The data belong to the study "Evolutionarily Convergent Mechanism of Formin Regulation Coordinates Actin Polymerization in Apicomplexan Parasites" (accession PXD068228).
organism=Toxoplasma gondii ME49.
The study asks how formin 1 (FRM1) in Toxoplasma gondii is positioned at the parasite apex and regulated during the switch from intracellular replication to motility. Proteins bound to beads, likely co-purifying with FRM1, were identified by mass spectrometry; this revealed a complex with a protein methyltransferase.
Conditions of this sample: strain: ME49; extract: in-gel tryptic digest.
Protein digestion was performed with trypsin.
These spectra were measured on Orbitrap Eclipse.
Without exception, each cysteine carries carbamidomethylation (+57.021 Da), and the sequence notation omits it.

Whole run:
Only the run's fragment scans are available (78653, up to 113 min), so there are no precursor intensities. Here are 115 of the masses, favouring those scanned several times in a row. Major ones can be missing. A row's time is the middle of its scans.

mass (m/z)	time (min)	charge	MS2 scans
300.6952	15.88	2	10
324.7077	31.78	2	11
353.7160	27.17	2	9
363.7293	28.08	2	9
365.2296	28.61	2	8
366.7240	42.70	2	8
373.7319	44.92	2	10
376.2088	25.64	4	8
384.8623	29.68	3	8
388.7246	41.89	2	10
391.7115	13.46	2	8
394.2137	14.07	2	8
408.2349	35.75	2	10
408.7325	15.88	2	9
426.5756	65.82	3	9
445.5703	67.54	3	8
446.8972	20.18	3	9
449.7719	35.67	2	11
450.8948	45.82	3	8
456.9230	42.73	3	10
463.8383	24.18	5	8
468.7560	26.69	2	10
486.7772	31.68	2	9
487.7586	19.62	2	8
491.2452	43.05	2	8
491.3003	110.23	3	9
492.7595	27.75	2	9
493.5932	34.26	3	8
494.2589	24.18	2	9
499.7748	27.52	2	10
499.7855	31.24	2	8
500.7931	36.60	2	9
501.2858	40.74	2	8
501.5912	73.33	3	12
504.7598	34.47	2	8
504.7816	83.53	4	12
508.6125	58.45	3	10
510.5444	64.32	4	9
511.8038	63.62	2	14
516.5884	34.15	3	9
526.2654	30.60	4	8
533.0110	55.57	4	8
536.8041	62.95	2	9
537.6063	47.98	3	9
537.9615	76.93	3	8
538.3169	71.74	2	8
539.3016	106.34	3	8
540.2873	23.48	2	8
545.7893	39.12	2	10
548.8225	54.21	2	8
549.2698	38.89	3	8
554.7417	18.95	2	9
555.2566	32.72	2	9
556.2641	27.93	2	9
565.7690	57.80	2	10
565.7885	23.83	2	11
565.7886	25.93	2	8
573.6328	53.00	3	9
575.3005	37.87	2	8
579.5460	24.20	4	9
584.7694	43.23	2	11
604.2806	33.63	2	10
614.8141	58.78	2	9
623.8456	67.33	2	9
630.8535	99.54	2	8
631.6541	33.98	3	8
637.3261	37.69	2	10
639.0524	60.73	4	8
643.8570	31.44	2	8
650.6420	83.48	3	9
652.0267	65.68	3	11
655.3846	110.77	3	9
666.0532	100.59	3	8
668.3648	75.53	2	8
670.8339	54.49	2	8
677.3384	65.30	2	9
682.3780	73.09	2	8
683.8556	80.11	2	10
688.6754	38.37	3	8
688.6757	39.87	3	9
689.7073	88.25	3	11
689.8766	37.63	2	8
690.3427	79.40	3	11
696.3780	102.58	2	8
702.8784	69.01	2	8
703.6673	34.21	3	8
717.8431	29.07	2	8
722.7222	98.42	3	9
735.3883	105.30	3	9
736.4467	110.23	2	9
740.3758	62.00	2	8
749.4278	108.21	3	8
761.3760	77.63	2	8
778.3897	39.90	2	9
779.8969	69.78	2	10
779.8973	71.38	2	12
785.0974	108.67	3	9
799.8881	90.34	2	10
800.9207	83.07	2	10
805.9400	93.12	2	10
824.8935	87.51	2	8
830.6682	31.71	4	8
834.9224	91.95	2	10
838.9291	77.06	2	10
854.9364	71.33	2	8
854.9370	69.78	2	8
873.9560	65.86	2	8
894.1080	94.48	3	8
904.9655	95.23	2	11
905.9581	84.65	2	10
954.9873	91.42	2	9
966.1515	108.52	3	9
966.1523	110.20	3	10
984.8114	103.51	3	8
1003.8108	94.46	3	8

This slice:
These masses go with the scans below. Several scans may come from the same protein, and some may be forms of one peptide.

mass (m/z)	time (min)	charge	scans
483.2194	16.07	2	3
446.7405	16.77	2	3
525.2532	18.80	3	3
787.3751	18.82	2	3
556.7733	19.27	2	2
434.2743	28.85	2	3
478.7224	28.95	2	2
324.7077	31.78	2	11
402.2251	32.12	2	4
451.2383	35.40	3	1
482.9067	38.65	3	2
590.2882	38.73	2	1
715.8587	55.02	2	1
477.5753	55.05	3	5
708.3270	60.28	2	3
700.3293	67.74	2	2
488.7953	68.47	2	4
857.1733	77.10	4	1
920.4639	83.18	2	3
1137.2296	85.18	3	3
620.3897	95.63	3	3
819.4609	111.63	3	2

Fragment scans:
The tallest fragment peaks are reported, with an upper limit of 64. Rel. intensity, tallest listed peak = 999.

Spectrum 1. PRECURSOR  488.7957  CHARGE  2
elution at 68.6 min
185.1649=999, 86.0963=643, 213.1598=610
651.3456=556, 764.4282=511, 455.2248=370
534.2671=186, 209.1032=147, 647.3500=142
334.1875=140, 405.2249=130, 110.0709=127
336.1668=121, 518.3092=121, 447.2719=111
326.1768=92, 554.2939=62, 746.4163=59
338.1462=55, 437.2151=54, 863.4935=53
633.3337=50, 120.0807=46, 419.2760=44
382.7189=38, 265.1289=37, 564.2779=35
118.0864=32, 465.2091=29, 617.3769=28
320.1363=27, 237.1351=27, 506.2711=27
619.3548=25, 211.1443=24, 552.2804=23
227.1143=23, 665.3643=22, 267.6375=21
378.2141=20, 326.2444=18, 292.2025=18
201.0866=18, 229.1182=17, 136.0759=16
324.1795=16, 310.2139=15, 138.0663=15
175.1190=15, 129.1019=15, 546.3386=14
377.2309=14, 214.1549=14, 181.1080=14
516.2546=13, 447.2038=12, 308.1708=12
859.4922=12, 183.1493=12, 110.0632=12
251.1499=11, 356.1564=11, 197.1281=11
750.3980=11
Candidate: LVLPVHAEV
Probability correct: 0.99
Close rivals: none close
Marked peaks: y1+ (118.0864), y4+ (455.2248), y5+ (554.2939), y6+ (651.3456), y6++ (326.1768), y7+ (764.4282), y7++ (382.7189), y8+ (863.4935), b2+ (213.1598), b3+ (326.2444), y2-H2O+ (229.1182), y4-H2O+ (437.2151), y6-H2O+ (633.3337), y7-H2O+ (746.4163), a2+ (185.1649), int(HA-CO) (181.1080), int(LP-CO) (183.1493), int(PV) (197.1281), int(AE) (201.0866), int(HA) (209.1032), int(LP) (211.1443), int(VH) (237.1351), int(VHA) (308.1708), int(VLP) (310.2139), int(HAE-H2O) (320.1363), int(PVH) (334.1875), int(HAE) (338.1462), int(PVHA) (405.2249), int(LPVH) (447.2719), int(PVHAE) (534.2671), immonium L/I (86.0963), immonium H (110.0709)

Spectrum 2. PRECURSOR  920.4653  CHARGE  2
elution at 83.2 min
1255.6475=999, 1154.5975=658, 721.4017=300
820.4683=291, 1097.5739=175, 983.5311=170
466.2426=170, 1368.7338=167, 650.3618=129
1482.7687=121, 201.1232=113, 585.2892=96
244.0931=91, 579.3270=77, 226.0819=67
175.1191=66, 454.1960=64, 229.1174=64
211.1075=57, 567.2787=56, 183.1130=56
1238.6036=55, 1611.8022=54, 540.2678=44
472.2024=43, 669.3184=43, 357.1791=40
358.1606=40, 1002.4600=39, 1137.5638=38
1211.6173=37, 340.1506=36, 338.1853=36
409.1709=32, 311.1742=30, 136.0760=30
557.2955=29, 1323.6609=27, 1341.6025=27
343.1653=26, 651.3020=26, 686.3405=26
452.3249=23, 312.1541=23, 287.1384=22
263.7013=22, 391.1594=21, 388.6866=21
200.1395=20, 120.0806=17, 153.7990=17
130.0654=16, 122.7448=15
Candidate: EVENLTGNYVAALGAYR
Probability correct: 0.99
Close rivals: none close
Marked peaks: y1+ (175.1191), y2+ (338.1853), y4+ (466.2426), y5+ (579.3270), y6+ (650.3618), y7+ (721.4017), y8+ (820.4683), y9+ (983.5311), y10+ (1097.5739), y11+ (1154.5975), y12+ (1255.6475), y13+ (1368.7338), y14+ (1482.7687), y15+ (1611.8022), b2+ (229.1174), b3+ (358.1606), b4+ (472.2024), b5+ (585.2892), b6+ (686.3405), y11-NH3+ (1137.5638), y12-NH3+ (1238.6036), b2-H2O+ (211.1075), b3-H2O+ (340.1506), b4-H2O+ (454.1960), b5-H2O+ (567.2787), b6-NH3+ (669.3184), b9-H2O+ (1002.4600), a2+ (201.1232), a5+ (557.2955), int(EN-H2O) (226.0819), int(EN) (244.0931), int(ENL) (357.1791), immonium Y (136.0760)

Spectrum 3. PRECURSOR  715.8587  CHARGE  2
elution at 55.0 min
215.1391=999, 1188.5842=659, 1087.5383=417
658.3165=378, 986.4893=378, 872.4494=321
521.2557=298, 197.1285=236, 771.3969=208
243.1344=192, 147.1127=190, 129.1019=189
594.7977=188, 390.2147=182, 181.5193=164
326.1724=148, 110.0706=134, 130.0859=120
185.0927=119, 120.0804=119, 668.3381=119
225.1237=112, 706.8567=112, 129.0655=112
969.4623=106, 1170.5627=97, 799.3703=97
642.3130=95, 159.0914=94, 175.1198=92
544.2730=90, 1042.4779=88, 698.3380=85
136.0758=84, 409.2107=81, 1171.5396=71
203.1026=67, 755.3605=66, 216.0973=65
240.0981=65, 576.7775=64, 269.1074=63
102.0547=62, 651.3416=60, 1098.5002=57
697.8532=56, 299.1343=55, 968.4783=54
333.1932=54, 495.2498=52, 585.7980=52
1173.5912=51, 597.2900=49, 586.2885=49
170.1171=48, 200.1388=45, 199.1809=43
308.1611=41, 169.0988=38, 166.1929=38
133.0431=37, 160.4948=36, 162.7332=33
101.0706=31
Candidate: EITTNTLHMGWK
Probability correct: 0.99
Close rivals: none close
Marked peaks: y1+ (147.1127), y2+ (333.1932), y3+ (390.2147), y4+ (521.2557), y5+ (658.3165), y6+ (771.3969), y7+ (872.4494), y8+ (986.4893), y9+ (1087.5383), y9++ (544.2730), y10+ (1188.5842), y10++ (594.7977), y11++ (651.3416), b2+ (243.1344), y1-H2O+ (129.1019), y1-NH3+ (130.0859), y8-H2O+ (968.4783), y8-NH3+ (969.4623), y10-NH3++ (586.2885), b2-H2O+ (225.1237), b3-H2O+ (326.1724), b6-H2O+ (642.3130), a1+ (102.0547), a2+ (215.1391), prec-H2O++ (706.8567), int(TT-H2O) (185.0927), int(TT) (203.1026), int(TN) (216.0973), int(HM) (269.1074), immonium H (110.0706), immonium W (159.0914)

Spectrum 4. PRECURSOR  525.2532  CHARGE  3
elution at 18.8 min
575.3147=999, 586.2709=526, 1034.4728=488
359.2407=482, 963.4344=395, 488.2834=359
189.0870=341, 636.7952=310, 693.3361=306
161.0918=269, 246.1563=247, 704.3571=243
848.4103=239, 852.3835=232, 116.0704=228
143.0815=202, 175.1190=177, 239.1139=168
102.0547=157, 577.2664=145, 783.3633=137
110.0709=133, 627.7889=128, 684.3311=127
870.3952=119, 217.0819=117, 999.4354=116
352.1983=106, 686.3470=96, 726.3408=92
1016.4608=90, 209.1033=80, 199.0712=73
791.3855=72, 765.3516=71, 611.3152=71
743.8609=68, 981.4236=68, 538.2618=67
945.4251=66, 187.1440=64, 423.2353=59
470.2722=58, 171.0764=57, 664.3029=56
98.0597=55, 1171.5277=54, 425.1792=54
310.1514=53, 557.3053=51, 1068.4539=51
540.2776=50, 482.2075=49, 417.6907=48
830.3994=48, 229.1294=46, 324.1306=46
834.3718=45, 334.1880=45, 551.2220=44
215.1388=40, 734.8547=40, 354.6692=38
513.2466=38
Candidate: STITHADGSESEIAR
Probability correct: 0.99
Close rivals: none close
Marked peaks: y1+ (175.1190), y2+ (246.1563), y3+ (359.2407), y4+ (488.2834), y5+ (575.3147), y6+ (704.3571), y7+ (791.3855), y8+ (848.4103), y9+ (963.4344), y10+ (1034.4728), y11+ (1171.5277), y11++ (586.2709), y12++ (636.7952), y13++ (693.3361), y14++ (743.8609), b2+ (189.0870), b5+ (540.2776), b6+ (611.3152), b7+ (726.3408), b8+ (783.3633), b9+ (870.3952), b10+ (999.4354), y2-NH3+ (229.1294), y4-H2O+ (470.2722), y5-H2O+ (557.3053), y6-H2O+ (686.3470), y8-H2O+ (830.3994), y9-H2O+ (945.4251), y10-H2O+ (1016.4608), y11-H2O++ (577.2664), y12-H2O++ (627.7889), y13-H2O++ (684.3311), y14-H2O++ (734.8547), b2-H2O+ (171.0764), b7-H2O++ (354.6692), b8-H2O+ (765.3516), b9-H2O+ (852.3835), b10-H2O+ (981.4236), b11-H2O+ (1068.4539), a2+ (161.0918), int(TI-CO) (187.1440), int(SE-H2O) (199.0712), int(HA) (209.1033), int(TI) (215.1388), int(SE) (217.0819), int(TH) (239.1139), int(THA) (310.1514), int(HAD) (324.1306), int(ITH-H2O) (334.1880), int(ITH) (352.1983), int(ITHA) (423.2353), int(THAD) (425.1792), immonium E (102.0547), immonium H (110.0709)

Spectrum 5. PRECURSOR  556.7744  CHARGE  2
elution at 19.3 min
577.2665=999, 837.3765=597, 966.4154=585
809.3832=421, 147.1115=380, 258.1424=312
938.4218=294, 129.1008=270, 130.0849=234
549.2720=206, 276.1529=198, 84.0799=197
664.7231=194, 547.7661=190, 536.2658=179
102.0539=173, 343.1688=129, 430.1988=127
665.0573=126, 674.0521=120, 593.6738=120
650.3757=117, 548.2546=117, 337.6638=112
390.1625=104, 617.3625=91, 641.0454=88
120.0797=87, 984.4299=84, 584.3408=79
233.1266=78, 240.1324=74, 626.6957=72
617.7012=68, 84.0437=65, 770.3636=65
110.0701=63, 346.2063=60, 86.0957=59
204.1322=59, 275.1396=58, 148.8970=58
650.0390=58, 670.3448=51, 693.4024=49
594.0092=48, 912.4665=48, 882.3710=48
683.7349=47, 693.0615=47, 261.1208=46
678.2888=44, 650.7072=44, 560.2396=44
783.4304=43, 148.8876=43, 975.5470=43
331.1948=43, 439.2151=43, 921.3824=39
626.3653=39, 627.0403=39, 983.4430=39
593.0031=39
Candidate: RADSFPYEK
Probability correct: 0.99
Close rivals: none close
Marked peaks: y1+ (147.1115), y2+ (276.1529), y3+ (439.2151), y4+ (536.2658), y6+ (770.3636), b3+ (343.1688), b4+ (430.1988), b5+ (577.2665), b6++ (337.6638), b7+ (837.3765), b8+ (966.4154), y1-H2O+ (129.1008), y1-NH3+ (130.0849), y2-H2O+ (258.1424), y8-H2O+ (938.4218), b5-NH3+ (560.2396), a5+ (549.2720), a7+ (809.3832), prec-H2O++ (547.7661), prec-NH3++ (548.2546), int(PY-CO) (233.1266), int(PY) (261.1208), int(PYE) (390.1625), immonium E-H2O (84.0437), immonium K-NH3 (84.0799), immonium E (102.0539), immonium F (120.0797)

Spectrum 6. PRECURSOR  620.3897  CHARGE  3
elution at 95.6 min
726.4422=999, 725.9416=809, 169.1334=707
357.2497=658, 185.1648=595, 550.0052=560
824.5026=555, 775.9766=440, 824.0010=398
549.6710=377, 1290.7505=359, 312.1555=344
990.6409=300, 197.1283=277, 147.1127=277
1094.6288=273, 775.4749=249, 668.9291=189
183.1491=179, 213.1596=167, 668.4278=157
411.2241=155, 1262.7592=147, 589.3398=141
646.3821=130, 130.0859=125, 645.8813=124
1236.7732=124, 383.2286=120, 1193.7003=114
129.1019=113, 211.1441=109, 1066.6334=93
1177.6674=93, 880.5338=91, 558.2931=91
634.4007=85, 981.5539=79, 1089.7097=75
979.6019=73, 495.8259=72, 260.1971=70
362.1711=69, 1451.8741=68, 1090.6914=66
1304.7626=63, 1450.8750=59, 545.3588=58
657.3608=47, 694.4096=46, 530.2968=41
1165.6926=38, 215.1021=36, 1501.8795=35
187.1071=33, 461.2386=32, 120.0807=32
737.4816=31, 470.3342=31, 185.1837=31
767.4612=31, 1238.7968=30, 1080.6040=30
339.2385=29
Candidate: LVPVDVFVPRPVAIPIK
Probability correct: 0.98
Close rivals: none close
Marked peaks: y1+ (147.1127), y2+ (260.1971), y3+ (357.2497), y4+ (470.3342), y9+ (990.6409), y9++ (495.8259), y10+ (1089.7097), y10++ (545.3588), y11+ (1236.7732), y12++ (668.4278), y13+ (1450.8750), y13++ (725.9416), y14++ (775.4749), y15++ (824.0010), y15+++ (549.6710), b2+ (213.1596), y1-H2O+ (129.1019), y1-NH3+ (130.0859), y3-H2O+ (339.2385), a2+ (185.1648), int(PVD) (312.1555), int(DVF) (362.1711), int(VPVD) (411.2241), int(VDVF) (461.2386), int(PVDVF) (558.2931), int(PRPVAI) (634.4007), int(PVDVFV) (657.3608), immonium F (120.0807), y15+++ M+1 (550.0052), y12++ M+1 (668.9291), y13++ M+1 (726.4422), y14++ M+1 (775.9766), y15++ M+1 (824.5026), y13+ M+1 (1451.8741)

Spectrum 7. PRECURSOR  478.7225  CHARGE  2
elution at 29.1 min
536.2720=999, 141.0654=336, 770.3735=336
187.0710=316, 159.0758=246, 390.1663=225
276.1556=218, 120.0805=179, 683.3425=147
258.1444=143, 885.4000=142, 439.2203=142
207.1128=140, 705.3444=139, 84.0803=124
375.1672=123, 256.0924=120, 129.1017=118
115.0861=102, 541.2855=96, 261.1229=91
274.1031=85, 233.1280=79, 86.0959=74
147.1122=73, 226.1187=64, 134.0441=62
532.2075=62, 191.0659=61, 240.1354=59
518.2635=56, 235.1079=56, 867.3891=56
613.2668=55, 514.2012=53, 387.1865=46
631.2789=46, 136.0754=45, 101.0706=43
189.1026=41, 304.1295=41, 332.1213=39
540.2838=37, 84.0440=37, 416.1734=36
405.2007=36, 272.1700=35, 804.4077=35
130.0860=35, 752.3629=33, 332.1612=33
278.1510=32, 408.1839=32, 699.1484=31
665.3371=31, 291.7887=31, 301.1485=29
Against scan 5, the neutral mass is about 156.10 Da lighter. The peaks in common include scan 5's y1+, y2+, y3+, y4+ and y6+. Moved by the same mass: scan 5's b3+ to 187.0710 (b2+ here), b4+ to 274.1031 (b3+ here).
Candidate: ADSFPYEK
Probability correct: 0.99
Close rivals: none close
Marked peaks: y1+ (147.1122), y2+ (276.1556), y3+ (439.2203), y4+ (536.2720), y5+ (683.3425), y6+ (770.3735), y7+ (885.4000), b2+ (187.0710), b3+ (274.1031), y1-H2O+ (129.1017), y1-NH3+ (130.0860), y2-H2O+ (258.1444), y4-H2O+ (518.2635), y5-H2O+ (665.3371), y6-H2O+ (752.3629), y7-H2O+ (867.3891), b3-H2O+ (256.0924), a2+ (159.0758), int(SF-CO) (207.1128), int(PY-CO) (233.1280), int(SF) (235.1079), int(PY) (261.1229), int(SFP) (332.1612), int(PYE) (390.1663), immonium E-H2O (84.0440), immonium K-NH3 (84.0803), immonium F (120.0805), immonium Y (136.0754)
Probably mixed in: M(+15.99)PEGTVVSNVEEK/3 at m/z 478.90, with y3+ (405.2007), b5+ (532.2075), b6+ (631.2789), y6+ (705.3444), y7+ (804.4077)

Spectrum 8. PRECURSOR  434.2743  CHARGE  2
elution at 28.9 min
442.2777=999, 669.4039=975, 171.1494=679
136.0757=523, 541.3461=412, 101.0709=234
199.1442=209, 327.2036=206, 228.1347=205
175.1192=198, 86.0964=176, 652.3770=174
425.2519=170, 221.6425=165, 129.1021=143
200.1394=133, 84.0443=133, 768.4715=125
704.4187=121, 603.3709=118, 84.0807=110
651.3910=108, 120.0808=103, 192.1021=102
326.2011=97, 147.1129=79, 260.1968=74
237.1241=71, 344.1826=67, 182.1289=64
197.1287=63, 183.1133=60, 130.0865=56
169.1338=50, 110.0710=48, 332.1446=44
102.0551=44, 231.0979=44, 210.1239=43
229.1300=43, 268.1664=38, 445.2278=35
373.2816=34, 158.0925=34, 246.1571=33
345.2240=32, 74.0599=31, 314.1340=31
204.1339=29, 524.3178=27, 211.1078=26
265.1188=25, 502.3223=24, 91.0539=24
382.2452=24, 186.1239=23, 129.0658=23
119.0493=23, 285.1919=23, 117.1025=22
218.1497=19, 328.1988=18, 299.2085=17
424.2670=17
Candidate: VVQVPVAR
Probability correct: 0.99
Close rivals: none close
Marked peaks: y1+ (175.1192), y2+ (246.1571), y3+ (345.2240), y4+ (442.2777), y4++ (221.6425), y5+ (541.3461), y6+ (669.4039), y7+ (768.4715), b2+ (199.1442), b3+ (327.2036), y1-NH3+ (158.0925), y2-NH3+ (229.1300), y3-NH3+ (328.1988), y4-H2O+ (424.2670), y4-NH3+ (425.2519), y5-NH3+ (524.3178), y6-NH3+ (652.3770), a2+ (171.1494), a3+ (299.2085), int(VP-CO) (169.1338), int(VP) (197.1287), int(VQ-CO) (200.1394), int(VQ) (228.1347), int(PVA) (268.1664), immonium Q-NH3 (84.0443), immonium Q (101.0709)

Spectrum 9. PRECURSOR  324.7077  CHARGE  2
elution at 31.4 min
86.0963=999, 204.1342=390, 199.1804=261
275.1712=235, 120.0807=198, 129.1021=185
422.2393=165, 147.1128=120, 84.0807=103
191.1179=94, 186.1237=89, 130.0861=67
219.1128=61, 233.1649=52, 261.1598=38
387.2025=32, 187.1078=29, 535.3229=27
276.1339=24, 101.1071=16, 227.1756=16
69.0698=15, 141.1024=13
Candidate: none found

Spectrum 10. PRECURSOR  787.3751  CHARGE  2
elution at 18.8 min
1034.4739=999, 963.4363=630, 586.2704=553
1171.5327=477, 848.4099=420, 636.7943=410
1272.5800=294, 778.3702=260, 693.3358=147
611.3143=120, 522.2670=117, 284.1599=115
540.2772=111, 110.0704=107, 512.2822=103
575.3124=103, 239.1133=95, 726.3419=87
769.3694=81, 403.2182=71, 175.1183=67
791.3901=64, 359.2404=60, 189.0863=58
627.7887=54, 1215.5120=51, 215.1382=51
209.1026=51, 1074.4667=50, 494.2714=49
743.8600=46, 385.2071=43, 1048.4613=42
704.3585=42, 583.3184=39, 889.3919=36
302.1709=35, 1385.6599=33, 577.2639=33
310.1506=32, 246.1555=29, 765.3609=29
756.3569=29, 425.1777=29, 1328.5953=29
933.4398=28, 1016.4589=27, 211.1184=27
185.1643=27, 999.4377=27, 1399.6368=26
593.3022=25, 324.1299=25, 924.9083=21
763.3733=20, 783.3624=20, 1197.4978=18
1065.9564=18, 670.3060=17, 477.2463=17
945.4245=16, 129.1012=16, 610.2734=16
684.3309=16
The same neutral mass as scan 4, at another charge and at about the same time. Recurring here: that scan's y8+, y9+, y10+, y11+, y11++, y12++, y13++ and y14++.
Candidate: STITHADGSESEIAR
Probability correct: 0.99
Close rivals: none close
Marked peaks: y1+ (175.1183), y2+ (246.1555), y3+ (359.2404), y5+ (575.3124), y6+ (704.3585), y7+ (791.3901), y8+ (848.4099), y9+ (963.4363), y10+ (1034.4739), y11+ (1171.5327), y11++ (586.2704), y12+ (1272.5800), y12++ (636.7943), y13+ (1385.6599), y13++ (693.3358), y14++ (743.8600), b2+ (189.0863), b3+ (302.1709), b4+ (403.2182), b5+ (540.2772), b6+ (611.3143), b7+ (726.3419), b8+ (783.3624), b10+ (999.4377), b12+ (1215.5120), b13+ (1328.5953), b14+ (1399.6368), y9-H2O+ (945.4245), y10-H2O+ (1016.4589), y11-H2O++ (577.2639), y12-H2O++ (627.7887), y13-H2O++ (684.3309), b3-H2O+ (284.1599), b4-H2O+ (385.2071), b5-H2O+ (522.2670), b6-H2O+ (593.3022), b12-H2O+ (1197.4978), a5+ (512.2822), a6+ (583.3184), prec-H2O++ (778.3702), int(HA) (209.1026), int(TH-CO) (211.1184), int(TI) (215.1382), int(TH) (239.1133), int(THA) (310.1506), int(HAD) (324.1299), int(THAD) (425.1777), immonium H (110.0704)

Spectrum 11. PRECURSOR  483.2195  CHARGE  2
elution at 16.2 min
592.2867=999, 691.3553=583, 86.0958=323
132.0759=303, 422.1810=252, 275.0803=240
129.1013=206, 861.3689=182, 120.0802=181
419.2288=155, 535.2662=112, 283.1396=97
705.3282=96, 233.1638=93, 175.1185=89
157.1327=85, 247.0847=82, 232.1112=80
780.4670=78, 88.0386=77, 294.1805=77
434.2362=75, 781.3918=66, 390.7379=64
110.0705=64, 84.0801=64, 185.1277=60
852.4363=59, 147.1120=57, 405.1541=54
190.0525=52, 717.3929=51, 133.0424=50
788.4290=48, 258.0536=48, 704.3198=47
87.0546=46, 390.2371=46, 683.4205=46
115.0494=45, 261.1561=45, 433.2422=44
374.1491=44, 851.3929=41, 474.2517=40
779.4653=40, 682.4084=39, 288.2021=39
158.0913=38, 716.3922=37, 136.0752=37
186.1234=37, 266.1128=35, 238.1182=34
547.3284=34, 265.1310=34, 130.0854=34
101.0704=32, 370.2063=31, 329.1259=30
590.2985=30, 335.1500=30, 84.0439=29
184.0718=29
Candidate: NCVGISCR
Probability correct: 0.99
Close rivals: none close
Marked peaks: y1+ (175.1185), y2+ (335.1500), y3+ (422.1810), y4+ (535.2662), y5+ (592.2867), y6+ (691.3553), y7+ (851.3929), b2+ (275.0803), b3+ (374.1491), y1-NH3+ (158.0913), y3-NH3+ (405.1541), b2-NH3+ (258.0536), a1+ (87.0546), a2+ (247.0847), immonium L/I (86.0958), immonium C(cam) (133.0424)

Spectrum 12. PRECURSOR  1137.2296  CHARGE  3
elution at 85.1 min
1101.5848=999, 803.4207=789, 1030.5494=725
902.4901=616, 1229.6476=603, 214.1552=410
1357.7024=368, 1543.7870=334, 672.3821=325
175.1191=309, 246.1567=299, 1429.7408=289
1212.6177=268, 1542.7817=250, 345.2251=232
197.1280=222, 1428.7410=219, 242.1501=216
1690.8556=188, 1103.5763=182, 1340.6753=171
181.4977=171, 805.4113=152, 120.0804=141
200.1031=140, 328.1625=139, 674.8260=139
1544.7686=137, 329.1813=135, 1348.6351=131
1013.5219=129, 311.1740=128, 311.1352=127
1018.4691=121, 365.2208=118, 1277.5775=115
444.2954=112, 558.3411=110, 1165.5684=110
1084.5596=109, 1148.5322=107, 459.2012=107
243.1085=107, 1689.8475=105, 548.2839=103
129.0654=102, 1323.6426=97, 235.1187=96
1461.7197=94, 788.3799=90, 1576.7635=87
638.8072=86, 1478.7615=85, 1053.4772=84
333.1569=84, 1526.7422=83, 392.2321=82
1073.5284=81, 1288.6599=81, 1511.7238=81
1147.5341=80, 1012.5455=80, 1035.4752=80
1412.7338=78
Candidate: QLSVEM(+15.99)NPHLEALNQFNAQQAQVMNNVVAR
Probability correct: 0.99
Close rivals: none close
Marked peaks: y1+ (175.1191), y2+ (246.1567), y3+ (345.2251), y4+ (444.2954), y5+ (558.3411), y6+ (672.3821), y7+ (803.4207), y8+ (902.4901), y9+ (1030.5494), y10+ (1101.5848), y11+ (1229.6476), y12+ (1357.7024), y13+ (1428.7410), y14+ (1542.7817), y15+ (1689.8475), b2+ (242.1501), b3+ (329.1813), b10+ (1165.5684), y9-NH3+ (1013.5219), y10-NH3+ (1084.5596), y11-NH3+ (1212.6177), y12-NH3+ (1340.6753), b3-H2O+ (311.1740), b10-NH3+ (1148.5322), b11-NH3+ (1277.5775), b11-H2O++ (638.8072), b13-NH3+ (1461.7197), b14-NH3++ (788.3799), a2+ (214.1552), int(AQ) (200.1031), int(PH) (235.1187), int(NQ) (243.1085), int(AQQ) (328.1625), int(FNA) (333.1569), int(VMNN) (459.2012), int(PHLEA) (548.2839), immonium F (120.0804), y13+ M+1 (1429.7408), y14+ M+1 (1543.7870), y15+ M+1 (1690.8556)

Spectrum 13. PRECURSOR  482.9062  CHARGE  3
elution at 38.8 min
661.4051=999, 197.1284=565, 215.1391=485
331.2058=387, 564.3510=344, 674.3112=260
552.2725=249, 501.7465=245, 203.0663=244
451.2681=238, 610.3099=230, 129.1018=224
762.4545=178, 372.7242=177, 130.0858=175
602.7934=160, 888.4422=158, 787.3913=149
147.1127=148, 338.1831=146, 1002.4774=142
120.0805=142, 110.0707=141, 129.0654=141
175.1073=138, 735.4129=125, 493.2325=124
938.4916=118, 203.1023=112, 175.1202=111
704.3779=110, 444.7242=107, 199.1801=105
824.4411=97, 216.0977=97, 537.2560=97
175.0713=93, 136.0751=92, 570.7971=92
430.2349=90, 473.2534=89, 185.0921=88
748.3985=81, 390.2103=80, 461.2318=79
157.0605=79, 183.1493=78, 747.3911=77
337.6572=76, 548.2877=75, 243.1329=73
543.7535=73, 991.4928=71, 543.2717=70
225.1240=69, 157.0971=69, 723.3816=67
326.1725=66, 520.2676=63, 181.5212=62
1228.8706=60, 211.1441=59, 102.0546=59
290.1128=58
Relative to scan 3, this peptide measures about 15.99 Da heavier. Recurring here: that scan's b2+, y1+ and y3+. Shifted by that mass: that scan's y4+ to 537.2560, y5+ to 674.3112, y6+ to 787.3913, y7+ to 888.4422, y8+ to 1002.4774.
Candidate: EITTNTLHM(+15.99)GWK
Probability correct: 0.99
Close rivals: none close
Marked peaks: y1+ (147.1127), y3+ (390.2103), y4+ (537.2560), y5+ (674.3112), y5++ (337.6572), y6+ (787.3913), y7+ (888.4422), y7++ (444.7242), y8+ (1002.4774), y8++ (501.7465), y9++ (552.2725), y10++ (602.7934), b2+ (243.1329), y1-H2O+ (129.1018), y1-NH3+ (130.0858), y4-CH4SO+ (473.2534), y5-CH4SO+ (610.3099), y7-CH4SO+ (824.4411), y8-CH4SO+ (938.4916), y8-NH3++ (493.2325), y9-CH4SO++ (520.2676), y9-H2O++ (543.2717), y9-NH3++ (543.7535), y10-CH4SO++ (570.7971), b2-H2O+ (225.1240), b3-H2O+ (326.1725), a1+ (102.0546), a2+ (215.1391), immonium H (110.0707)

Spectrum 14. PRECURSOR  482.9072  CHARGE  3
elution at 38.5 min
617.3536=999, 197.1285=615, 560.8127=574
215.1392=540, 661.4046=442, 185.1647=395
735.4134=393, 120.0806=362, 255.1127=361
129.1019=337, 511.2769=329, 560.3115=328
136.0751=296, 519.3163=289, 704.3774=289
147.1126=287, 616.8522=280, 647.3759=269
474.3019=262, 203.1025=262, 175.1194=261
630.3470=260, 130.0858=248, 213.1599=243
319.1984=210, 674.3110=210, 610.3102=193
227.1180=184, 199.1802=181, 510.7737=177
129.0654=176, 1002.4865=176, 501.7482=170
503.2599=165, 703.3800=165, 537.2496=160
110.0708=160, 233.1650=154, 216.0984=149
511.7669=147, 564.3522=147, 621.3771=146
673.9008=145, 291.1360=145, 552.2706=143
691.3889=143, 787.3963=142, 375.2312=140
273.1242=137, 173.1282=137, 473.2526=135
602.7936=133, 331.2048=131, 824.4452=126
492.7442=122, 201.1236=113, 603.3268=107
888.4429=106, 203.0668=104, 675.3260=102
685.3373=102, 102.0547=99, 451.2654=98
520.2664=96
Same precursor as scan 13 and at about the same time. Recurring here: scan 13's y4+, y5+, y6+, y7+, y8+, y8++, y9++ and y10++.
Candidate: EITTNTLHM(+15.99)GWK
Probability correct: 0.99
Close rivals: none close
Marked peaks: y1+ (147.1126), y4+ (537.2496), y5+ (674.3110), y6+ (787.3963), y7+ (888.4429), y8+ (1002.4865), y8++ (501.7482), y9++ (552.2706), y10++ (602.7936), y1-H2O+ (129.1019), y1-NH3+ (130.0858), y4-CH4SO+ (473.2526), y5-CH4SO+ (610.3102), y7-CH4SO+ (824.4452), y8-H2O++ (492.7442), a1+ (102.0547), a2+ (215.1392), immonium H (110.0708)

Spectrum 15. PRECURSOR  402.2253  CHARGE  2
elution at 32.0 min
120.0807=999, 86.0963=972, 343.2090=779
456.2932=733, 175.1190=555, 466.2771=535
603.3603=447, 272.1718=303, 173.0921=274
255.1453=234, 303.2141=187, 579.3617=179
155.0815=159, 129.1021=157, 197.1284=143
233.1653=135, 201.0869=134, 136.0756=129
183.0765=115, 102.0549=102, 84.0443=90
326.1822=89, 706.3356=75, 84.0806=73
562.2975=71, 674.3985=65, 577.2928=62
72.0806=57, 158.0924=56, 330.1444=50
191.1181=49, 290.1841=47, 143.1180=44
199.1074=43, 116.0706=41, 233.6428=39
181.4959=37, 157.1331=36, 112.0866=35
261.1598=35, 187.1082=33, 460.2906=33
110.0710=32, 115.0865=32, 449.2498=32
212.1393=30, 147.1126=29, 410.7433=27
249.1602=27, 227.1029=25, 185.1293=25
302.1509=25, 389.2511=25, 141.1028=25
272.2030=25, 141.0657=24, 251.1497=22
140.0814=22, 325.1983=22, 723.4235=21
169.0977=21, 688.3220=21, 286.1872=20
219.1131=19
Candidate: EAFLAPR
Probability correct: 0.99
Close rivals: none close
Marked peaks: y1+ (175.1190), y2+ (272.1718), y3+ (343.2090), y4+ (456.2932), y5+ (603.3603), y6+ (674.3985), b2+ (201.0869), y1-NH3+ (158.0924), y2-NH3+ (255.1453), y3-H2O+ (325.1983), y3-NH3+ (326.1822), b2-H2O+ (183.0765), b3-H2O+ (330.1444), a1+ (102.0549), a2+ (173.0921), int(AP-CO) (141.1028), int(LA-CO) (157.1331), int(AP) (169.0977), int(LA) (185.1293), int(AF-CO) (191.1181), int(AF) (219.1131), int(FL-CO) (233.1653), int(FL) (261.1598), immonium E-H2O (84.0443), immonium L/I (86.0963), immonium R-NH3 (112.0866), immonium F (120.0807)

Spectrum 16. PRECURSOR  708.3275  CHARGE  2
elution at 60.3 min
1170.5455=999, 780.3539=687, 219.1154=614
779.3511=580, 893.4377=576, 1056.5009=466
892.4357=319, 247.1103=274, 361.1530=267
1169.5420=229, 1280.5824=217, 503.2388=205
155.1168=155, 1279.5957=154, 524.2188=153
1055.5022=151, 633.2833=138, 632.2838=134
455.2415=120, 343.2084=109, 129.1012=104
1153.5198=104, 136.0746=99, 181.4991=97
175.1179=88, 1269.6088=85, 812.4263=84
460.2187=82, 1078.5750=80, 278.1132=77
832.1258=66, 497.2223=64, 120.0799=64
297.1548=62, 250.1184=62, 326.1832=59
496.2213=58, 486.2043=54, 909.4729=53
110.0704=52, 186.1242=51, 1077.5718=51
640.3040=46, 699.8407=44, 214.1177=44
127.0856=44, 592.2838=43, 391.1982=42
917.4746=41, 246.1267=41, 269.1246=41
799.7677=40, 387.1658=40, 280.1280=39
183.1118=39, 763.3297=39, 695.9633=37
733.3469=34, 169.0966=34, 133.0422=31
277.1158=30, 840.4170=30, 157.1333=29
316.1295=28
Candidate: M(+15.99)VNYIFECPAR
Probability correct: 0.99
Close rivals: none close
Marked peaks: y1+ (175.1179), y3+ (343.2084), y4+ (503.2388), y5+ (632.2838), y6+ (779.3511), y7+ (892.4357), y8+ (1055.5022), y9+ (1169.5420), b2+ (247.1103), b3+ (361.1530), b4+ (524.2188), y3-NH3+ (326.1832), b2-CH4SO+ (183.1118), b3-CH4SO+ (297.1548), b4-CH4SO+ (460.2187), a2+ (219.1154), a4+ (496.2213), int(NYI) (391.1982), immonium F (120.0799), immonium C(cam) (133.0422), immonium Y (136.0746)

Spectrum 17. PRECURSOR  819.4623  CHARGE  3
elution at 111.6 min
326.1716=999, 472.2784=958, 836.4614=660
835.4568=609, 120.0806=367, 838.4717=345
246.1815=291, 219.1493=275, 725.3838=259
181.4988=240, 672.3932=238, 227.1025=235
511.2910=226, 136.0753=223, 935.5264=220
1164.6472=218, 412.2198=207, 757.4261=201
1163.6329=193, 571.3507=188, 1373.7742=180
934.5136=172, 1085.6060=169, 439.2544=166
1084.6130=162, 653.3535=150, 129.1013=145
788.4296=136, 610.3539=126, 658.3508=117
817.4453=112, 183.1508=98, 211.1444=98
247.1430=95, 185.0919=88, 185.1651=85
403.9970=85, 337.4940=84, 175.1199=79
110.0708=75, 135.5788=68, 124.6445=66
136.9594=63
Candidate: FVPSVQVVDLPLDLVYTVPEVK
Probability correct: 0.90
Close rivals: none close
Marked peaks: y2+ (246.1815), y4+ (472.2784), y5+ (571.3507), y6+ (672.3932), y7+ (835.4568), y8+ (934.5136), b2+ (247.1430), b6+ (658.3508), b7+ (757.4261), b10+ (1084.6130), y1-H2O+ (129.1013), y7-H2O+ (817.4453), b8-H2O+ (838.4717), b11-H2O+ (1163.6329), b11-NH3+ (1164.6472), a2+ (219.1493), int(LP-CO) (183.1508), int(PS) (185.0919), int(LP) (211.1444), int(PE) (227.1025), int(DLP) (326.1716), int(PSVQ) (412.2198), int(DLPL) (439.2544), int(PSVQV) (511.2910), int(PSVQVV) (610.3539), immonium F (120.0806), immonium Y (136.0753)

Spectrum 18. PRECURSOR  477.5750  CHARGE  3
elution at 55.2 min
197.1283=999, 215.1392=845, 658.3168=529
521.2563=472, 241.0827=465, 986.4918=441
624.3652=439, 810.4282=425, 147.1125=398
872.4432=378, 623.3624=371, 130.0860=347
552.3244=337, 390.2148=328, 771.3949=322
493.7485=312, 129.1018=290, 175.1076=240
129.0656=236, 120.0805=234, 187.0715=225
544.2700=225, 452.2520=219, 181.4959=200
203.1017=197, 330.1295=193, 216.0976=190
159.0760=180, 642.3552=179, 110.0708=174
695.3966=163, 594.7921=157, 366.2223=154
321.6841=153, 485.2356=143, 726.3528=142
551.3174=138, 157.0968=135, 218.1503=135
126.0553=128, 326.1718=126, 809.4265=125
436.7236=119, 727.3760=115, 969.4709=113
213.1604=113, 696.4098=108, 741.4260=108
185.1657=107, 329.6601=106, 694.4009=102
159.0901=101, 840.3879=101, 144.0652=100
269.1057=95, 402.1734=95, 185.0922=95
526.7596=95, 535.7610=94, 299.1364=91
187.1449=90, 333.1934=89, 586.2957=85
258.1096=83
The same neutral mass as scan 3, in a different charge state and at about the same time. The peaks in common include scan 3's y3+, y4+, y5+, y6+, y7+, y8+, y9++ and y10++.
Candidate: EITTNTLHMGWK
Probability correct: 0.99
Close rivals: none close
Marked peaks: y1+ (147.1125), y2+ (333.1934), y3+ (390.2148), y4+ (521.2563), y5+ (658.3168), y5++ (329.6601), y6+ (771.3949), y7+ (872.4432), y7++ (436.7236), y8+ (986.4918), y8++ (493.7485), y9++ (544.2700), y10++ (594.7921), y1-H2O+ (129.1018), y1-NH3+ (130.0860), y8-NH3+ (969.4709), y8-NH3++ (485.2356), y9-NH3++ (535.7610), b3-H2O+ (326.1718), a2+ (215.1392), int(TT-CO) (175.1076), int(TT-H2O) (185.0922), int(TT) (203.1017), int(TN) (216.0976), int(HM) (269.1057), immonium H (110.0708), immonium W (159.0901)

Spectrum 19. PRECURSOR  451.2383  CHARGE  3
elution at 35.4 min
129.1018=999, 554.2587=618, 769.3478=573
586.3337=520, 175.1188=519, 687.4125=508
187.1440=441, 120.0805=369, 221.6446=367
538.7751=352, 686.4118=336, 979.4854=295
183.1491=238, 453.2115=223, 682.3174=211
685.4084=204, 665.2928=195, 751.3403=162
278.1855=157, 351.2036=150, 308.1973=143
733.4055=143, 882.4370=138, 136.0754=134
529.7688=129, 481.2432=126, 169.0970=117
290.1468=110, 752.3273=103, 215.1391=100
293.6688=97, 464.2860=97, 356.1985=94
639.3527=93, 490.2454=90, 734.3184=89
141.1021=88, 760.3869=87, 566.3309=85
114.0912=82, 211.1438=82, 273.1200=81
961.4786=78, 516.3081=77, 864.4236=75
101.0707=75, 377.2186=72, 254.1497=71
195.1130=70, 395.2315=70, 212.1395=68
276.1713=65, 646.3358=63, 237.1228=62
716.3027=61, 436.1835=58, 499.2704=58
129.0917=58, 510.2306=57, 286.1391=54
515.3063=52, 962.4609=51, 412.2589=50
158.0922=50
Candidate: FKPPISQTYDR
Probability correct: 0.99
Close rivals: none close
Marked peaks: y1+ (175.1188), y2+ (290.1468), y3+ (453.2115), y4+ (554.2587), y5+ (682.3174), y6+ (769.3478), y7+ (882.4370), y8+ (979.4854), y8++ (490.2454), y9++ (538.7751), b2+ (276.1713), y1-NH3+ (158.0922), y2-NH3+ (273.1200), y3-NH3+ (436.1835), y5-NH3+ (665.2928), y6-H2O+ (751.3403), y6-NH3+ (752.3273), y7-H2O+ (864.4236), y8-H2O+ (961.4786), y8-NH3+ (962.4609), y8-H2O++ (481.2432), y9-H2O++ (529.7688), b3-NH3+ (356.1985), b5-NH3+ (566.3309), int(PI-CO) (183.1491), int(PP) (195.1130), int(PI) (211.1438), int(PPI) (308.1973), int(PPIS) (395.2315), immonium Q (101.0707), immonium F (120.0805), immonium Y (136.0754)

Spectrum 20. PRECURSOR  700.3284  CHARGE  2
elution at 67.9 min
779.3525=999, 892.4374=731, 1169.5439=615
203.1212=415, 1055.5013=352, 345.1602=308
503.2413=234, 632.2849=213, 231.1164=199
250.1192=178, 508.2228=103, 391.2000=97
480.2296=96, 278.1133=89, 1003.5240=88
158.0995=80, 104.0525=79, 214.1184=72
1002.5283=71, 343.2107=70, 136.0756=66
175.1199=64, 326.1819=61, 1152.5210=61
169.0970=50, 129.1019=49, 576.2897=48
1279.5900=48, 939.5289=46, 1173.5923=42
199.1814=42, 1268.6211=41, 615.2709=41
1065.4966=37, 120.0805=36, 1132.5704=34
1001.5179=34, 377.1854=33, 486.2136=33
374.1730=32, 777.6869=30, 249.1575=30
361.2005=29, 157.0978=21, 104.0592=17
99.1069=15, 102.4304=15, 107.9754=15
Against scan 16, the neutral mass is about 16.00 Da lighter. Recurring here: that scan's y1+, y3+, y4+, y5+, y6+, y7+, y8+ and y9+. Shifted by that mass: scan 16's b2+ to 231.1164, b3+ to 345.1602, b4+ to 508.2228.
Candidate: MVNYIFECPAR
Probability correct: 0.99
Close rivals: none close
Marked peaks: y1+ (175.1199), y3+ (343.2107), y4+ (503.2413), y5+ (632.2849), y6+ (779.3525), y7+ (892.4374), y8+ (1055.5013), y9+ (1169.5439), y10+ (1268.6211), b2+ (231.1164), b3+ (345.1602), b4+ (508.2228), y3-NH3+ (326.1819), y4-NH3+ (486.2136), y9-NH3+ (1152.5210), a2+ (203.1212), a4+ (480.2296), int(PA) (169.0970), int(VN) (214.1184), int(NY-CO) (250.1192), int(NY) (278.1133), int(VNY) (377.1854), int(NYI) (391.2000), immonium M (104.0525), immonium F (120.0805), immonium Y (136.0756)

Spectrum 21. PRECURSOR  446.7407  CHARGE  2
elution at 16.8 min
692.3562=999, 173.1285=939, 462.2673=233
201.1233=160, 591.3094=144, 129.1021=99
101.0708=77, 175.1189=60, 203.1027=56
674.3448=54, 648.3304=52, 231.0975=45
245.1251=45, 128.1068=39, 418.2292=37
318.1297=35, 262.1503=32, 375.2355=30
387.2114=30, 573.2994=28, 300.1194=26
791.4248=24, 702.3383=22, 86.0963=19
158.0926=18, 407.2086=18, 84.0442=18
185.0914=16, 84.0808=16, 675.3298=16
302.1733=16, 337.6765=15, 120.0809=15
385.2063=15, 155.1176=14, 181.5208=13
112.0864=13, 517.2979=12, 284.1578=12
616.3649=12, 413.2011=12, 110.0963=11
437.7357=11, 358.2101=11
Candidate: TVTESLSR
Probability correct: 0.99
Close rivals: none close
Marked peaks: y1+ (175.1189), y2+ (262.1503), y3+ (375.2355), y4+ (462.2673), y5+ (591.3094), y6+ (692.3562), y7+ (791.4248), b2+ (201.1233), b3+ (302.1733), y1-NH3+ (158.0926), y2-NH3+ (245.1251), y3-NH3+ (358.2101), y5-H2O+ (573.2994), y6-H2O+ (674.3448), y6-NH3+ (675.3298), y6-H2O++ (337.6765), y7-H2O++ (387.2114), b3-H2O+ (284.1578), b4-H2O+ (413.2011), a2+ (173.1285), prec-H2O++ (437.7357), int(TE-CO) (203.1027), int(TE) (231.0975), int(TES-H2O) (300.1194), int(TES) (318.1297), immonium E-H2O (84.0442), immonium L/I (86.0963), immonium R-NH3 (112.0864)

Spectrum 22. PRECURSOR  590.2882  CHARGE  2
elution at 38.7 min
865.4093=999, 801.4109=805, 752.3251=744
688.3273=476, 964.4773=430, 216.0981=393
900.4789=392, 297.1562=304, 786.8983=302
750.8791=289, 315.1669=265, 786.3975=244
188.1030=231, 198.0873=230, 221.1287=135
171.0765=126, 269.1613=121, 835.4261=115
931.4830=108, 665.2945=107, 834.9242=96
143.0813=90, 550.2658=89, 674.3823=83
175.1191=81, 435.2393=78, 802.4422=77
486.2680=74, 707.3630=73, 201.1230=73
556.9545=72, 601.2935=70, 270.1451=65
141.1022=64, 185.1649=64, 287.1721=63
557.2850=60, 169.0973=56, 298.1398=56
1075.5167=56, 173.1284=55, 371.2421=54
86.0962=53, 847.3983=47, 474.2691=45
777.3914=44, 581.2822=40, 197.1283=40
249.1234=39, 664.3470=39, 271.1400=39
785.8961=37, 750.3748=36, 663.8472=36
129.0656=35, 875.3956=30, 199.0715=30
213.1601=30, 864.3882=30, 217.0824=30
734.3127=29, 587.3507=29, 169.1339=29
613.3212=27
Candidate: NTVISDDLM(+15.99)R
Probability correct: 0.99
Close rivals: none close
Marked peaks: y1+ (175.1191), y3+ (435.2393), y4+ (550.2658), y5+ (665.2945), y6+ (752.3251), y7+ (865.4093), y8+ (964.4773), b2+ (216.0981), b3+ (315.1669), y3-CH4SO+ (371.2421), y4-CH4SO+ (486.2680), y5-CH4SO+ (601.2935), y6-CH4SO+ (688.3273), y6-H2O+ (734.3127), y7-CH4SO+ (801.4109), y7-H2O+ (847.3983), y8-CH4SO+ (900.4789), b2-H2O+ (198.0873), b2-NH3+ (199.0715), b3-H2O+ (297.1562), b3-NH3+ (298.1398), a2+ (188.1030), a3+ (287.1721), prec-H2O++ (581.2822), int(TV-CO) (173.1284), int(VI-CO) (185.1649), int(TV) (201.1230), int(VI) (213.1601), immonium L/I (86.0962)

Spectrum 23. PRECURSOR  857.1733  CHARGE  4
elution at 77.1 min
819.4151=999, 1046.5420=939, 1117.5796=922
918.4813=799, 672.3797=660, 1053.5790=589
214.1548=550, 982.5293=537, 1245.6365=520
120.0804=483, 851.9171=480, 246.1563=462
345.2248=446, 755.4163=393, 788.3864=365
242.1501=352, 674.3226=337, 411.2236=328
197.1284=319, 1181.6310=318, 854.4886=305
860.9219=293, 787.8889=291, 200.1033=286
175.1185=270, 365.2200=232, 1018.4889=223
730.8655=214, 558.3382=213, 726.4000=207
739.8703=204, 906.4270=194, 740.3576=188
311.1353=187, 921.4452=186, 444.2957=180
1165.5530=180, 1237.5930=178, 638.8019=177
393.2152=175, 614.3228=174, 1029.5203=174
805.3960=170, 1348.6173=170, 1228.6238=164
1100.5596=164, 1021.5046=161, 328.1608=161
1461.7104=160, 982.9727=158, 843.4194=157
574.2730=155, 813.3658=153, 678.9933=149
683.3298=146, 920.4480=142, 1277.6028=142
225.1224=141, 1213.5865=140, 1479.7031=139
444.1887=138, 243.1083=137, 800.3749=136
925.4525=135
Compared with scan 12, this peptide measures about 16.00 Da heavier. The peaks in common include that scan's b2+, y1+, y2+, y3+, y4+, y5+ and y6+. Shifted by that mass: that scan's y7+ to 819.4151, y8+ to 918.4813, y9+ to 1046.5420, y10+ to 1117.5796, y11+ to 1245.6365.
Candidate: QLSVEM(+15.99)NPHLEALNQFNAQQAQVM(+15.99)NNVVAR
Probability correct: 0.99
Close rivals: none close
Marked peaks: y1+ (175.1185), y2+ (246.1563), y3+ (345.2248), y4+ (444.2957), y5+ (558.3382), y6+ (672.3797), y7+ (819.4151), y8+ (918.4813), y9+ (1046.5420), y10+ (1117.5796), y11+ (1245.6365), b2+ (242.1501), b12++ (683.3298), b13++ (739.8703), b15++ (860.9219), y7-CH4SO+ (755.4163), y8-CH4SO+ (854.4886), y9-NH3+ (1029.5203), y10-CH4SO+ (1053.5790), y10-NH3+ (1100.5596), b2-NH3+ (225.1224), b4-NH3+ (411.2236), b11-H2O++ (638.8019), b12-NH3+ (1348.6173), b12-H2O++ (674.3226), b13-NH3+ (1461.7104), b13-H2O++ (730.8655), b14-H2O++ (787.8889), b15-H2O++ (851.9171), b16-H2O++ (925.4525), b18-NH3++ (1018.4889), a2+ (214.1548), int(AQ) (200.1033), int(NQ) (243.1083), int(AQQ) (328.1608), immonium F (120.0804), b14-H2O++ M+1 (788.3864)

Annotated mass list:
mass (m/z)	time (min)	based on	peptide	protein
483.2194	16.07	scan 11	NCVGISCR	Endoplasmic reticulum retention receptor (A0A125YGT5)
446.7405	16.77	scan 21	TVTESLSR	IMC7
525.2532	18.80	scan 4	STITHADGSESEIAR	IMC7
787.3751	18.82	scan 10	STITHADGSESEIAR	IMC7
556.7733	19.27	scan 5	RADSFPYEK	Endoplasmic reticulum retention receptor (A0A125YGT5)
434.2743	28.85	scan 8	VVQVPVAR	IMC7
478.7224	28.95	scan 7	ADSFPYEK	Endoplasmic reticulum retention receptor (A0A125YGT5)
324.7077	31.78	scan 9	unlabelled	-
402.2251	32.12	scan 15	EAFLAPR	IMC7
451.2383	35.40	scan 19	FKPPISQTYDR	Endoplasmic reticulum retention receptor (A0A125YGT5)
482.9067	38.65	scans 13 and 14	EITTNTLHM(+15.99)GWK	IMC7
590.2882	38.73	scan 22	NTVISDDLM(+15.99)R	IMC7
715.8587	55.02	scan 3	EITTNTLHMGWK	IMC7
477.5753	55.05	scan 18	EITTNTLHMGWK	IMC7
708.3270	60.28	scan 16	M(+15.99)VNYIFECPAR	IMC7
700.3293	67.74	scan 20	MVNYIFECPAR	IMC7
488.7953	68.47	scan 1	LVLPVHAEV	Endoplasmic reticulum retention receptor (A0A125YGT5)
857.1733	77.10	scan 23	QLSVEM(+15.99)NPHLEALNQFNAQQAQVM(+15.99)NNVVAR	IMC7
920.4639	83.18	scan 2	EVENLTGNYVAALGAYR	Endoplasmic reticulum retention receptor (A0A125YGT5)
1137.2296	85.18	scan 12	QLSVEM(+15.99)NPHLEALNQFNAQQAQVMNNVVAR	IMC7
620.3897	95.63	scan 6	LVPVDVFVPRPVAIPIK	IMC7
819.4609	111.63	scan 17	FVPSVQVVDLPLDLVYTVPEVK	IMC7

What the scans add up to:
- Scans 1, 2, 5, 7, 11 and 19: 6 peptides of Endoplasmic reticulum retention receptor (TGME49_256000, A0A125YGT5). These scans cover residues 30-37, 82-101, 148-164 and 215-223 of its 223 residues.
- Scans 3, 4, 6, 8, 10, 12, 13, 14, 15, 16, 17, 18, 20, 21, 22 and 23: 10 peptides of Alveolin domain containing intermediate filament IMC7 (IMC7, S8GJM7). These scans cover residues 56-63, 68-79, 83-126, 129-139, 183-190, 195-211 and 221-260 of its 429 residues.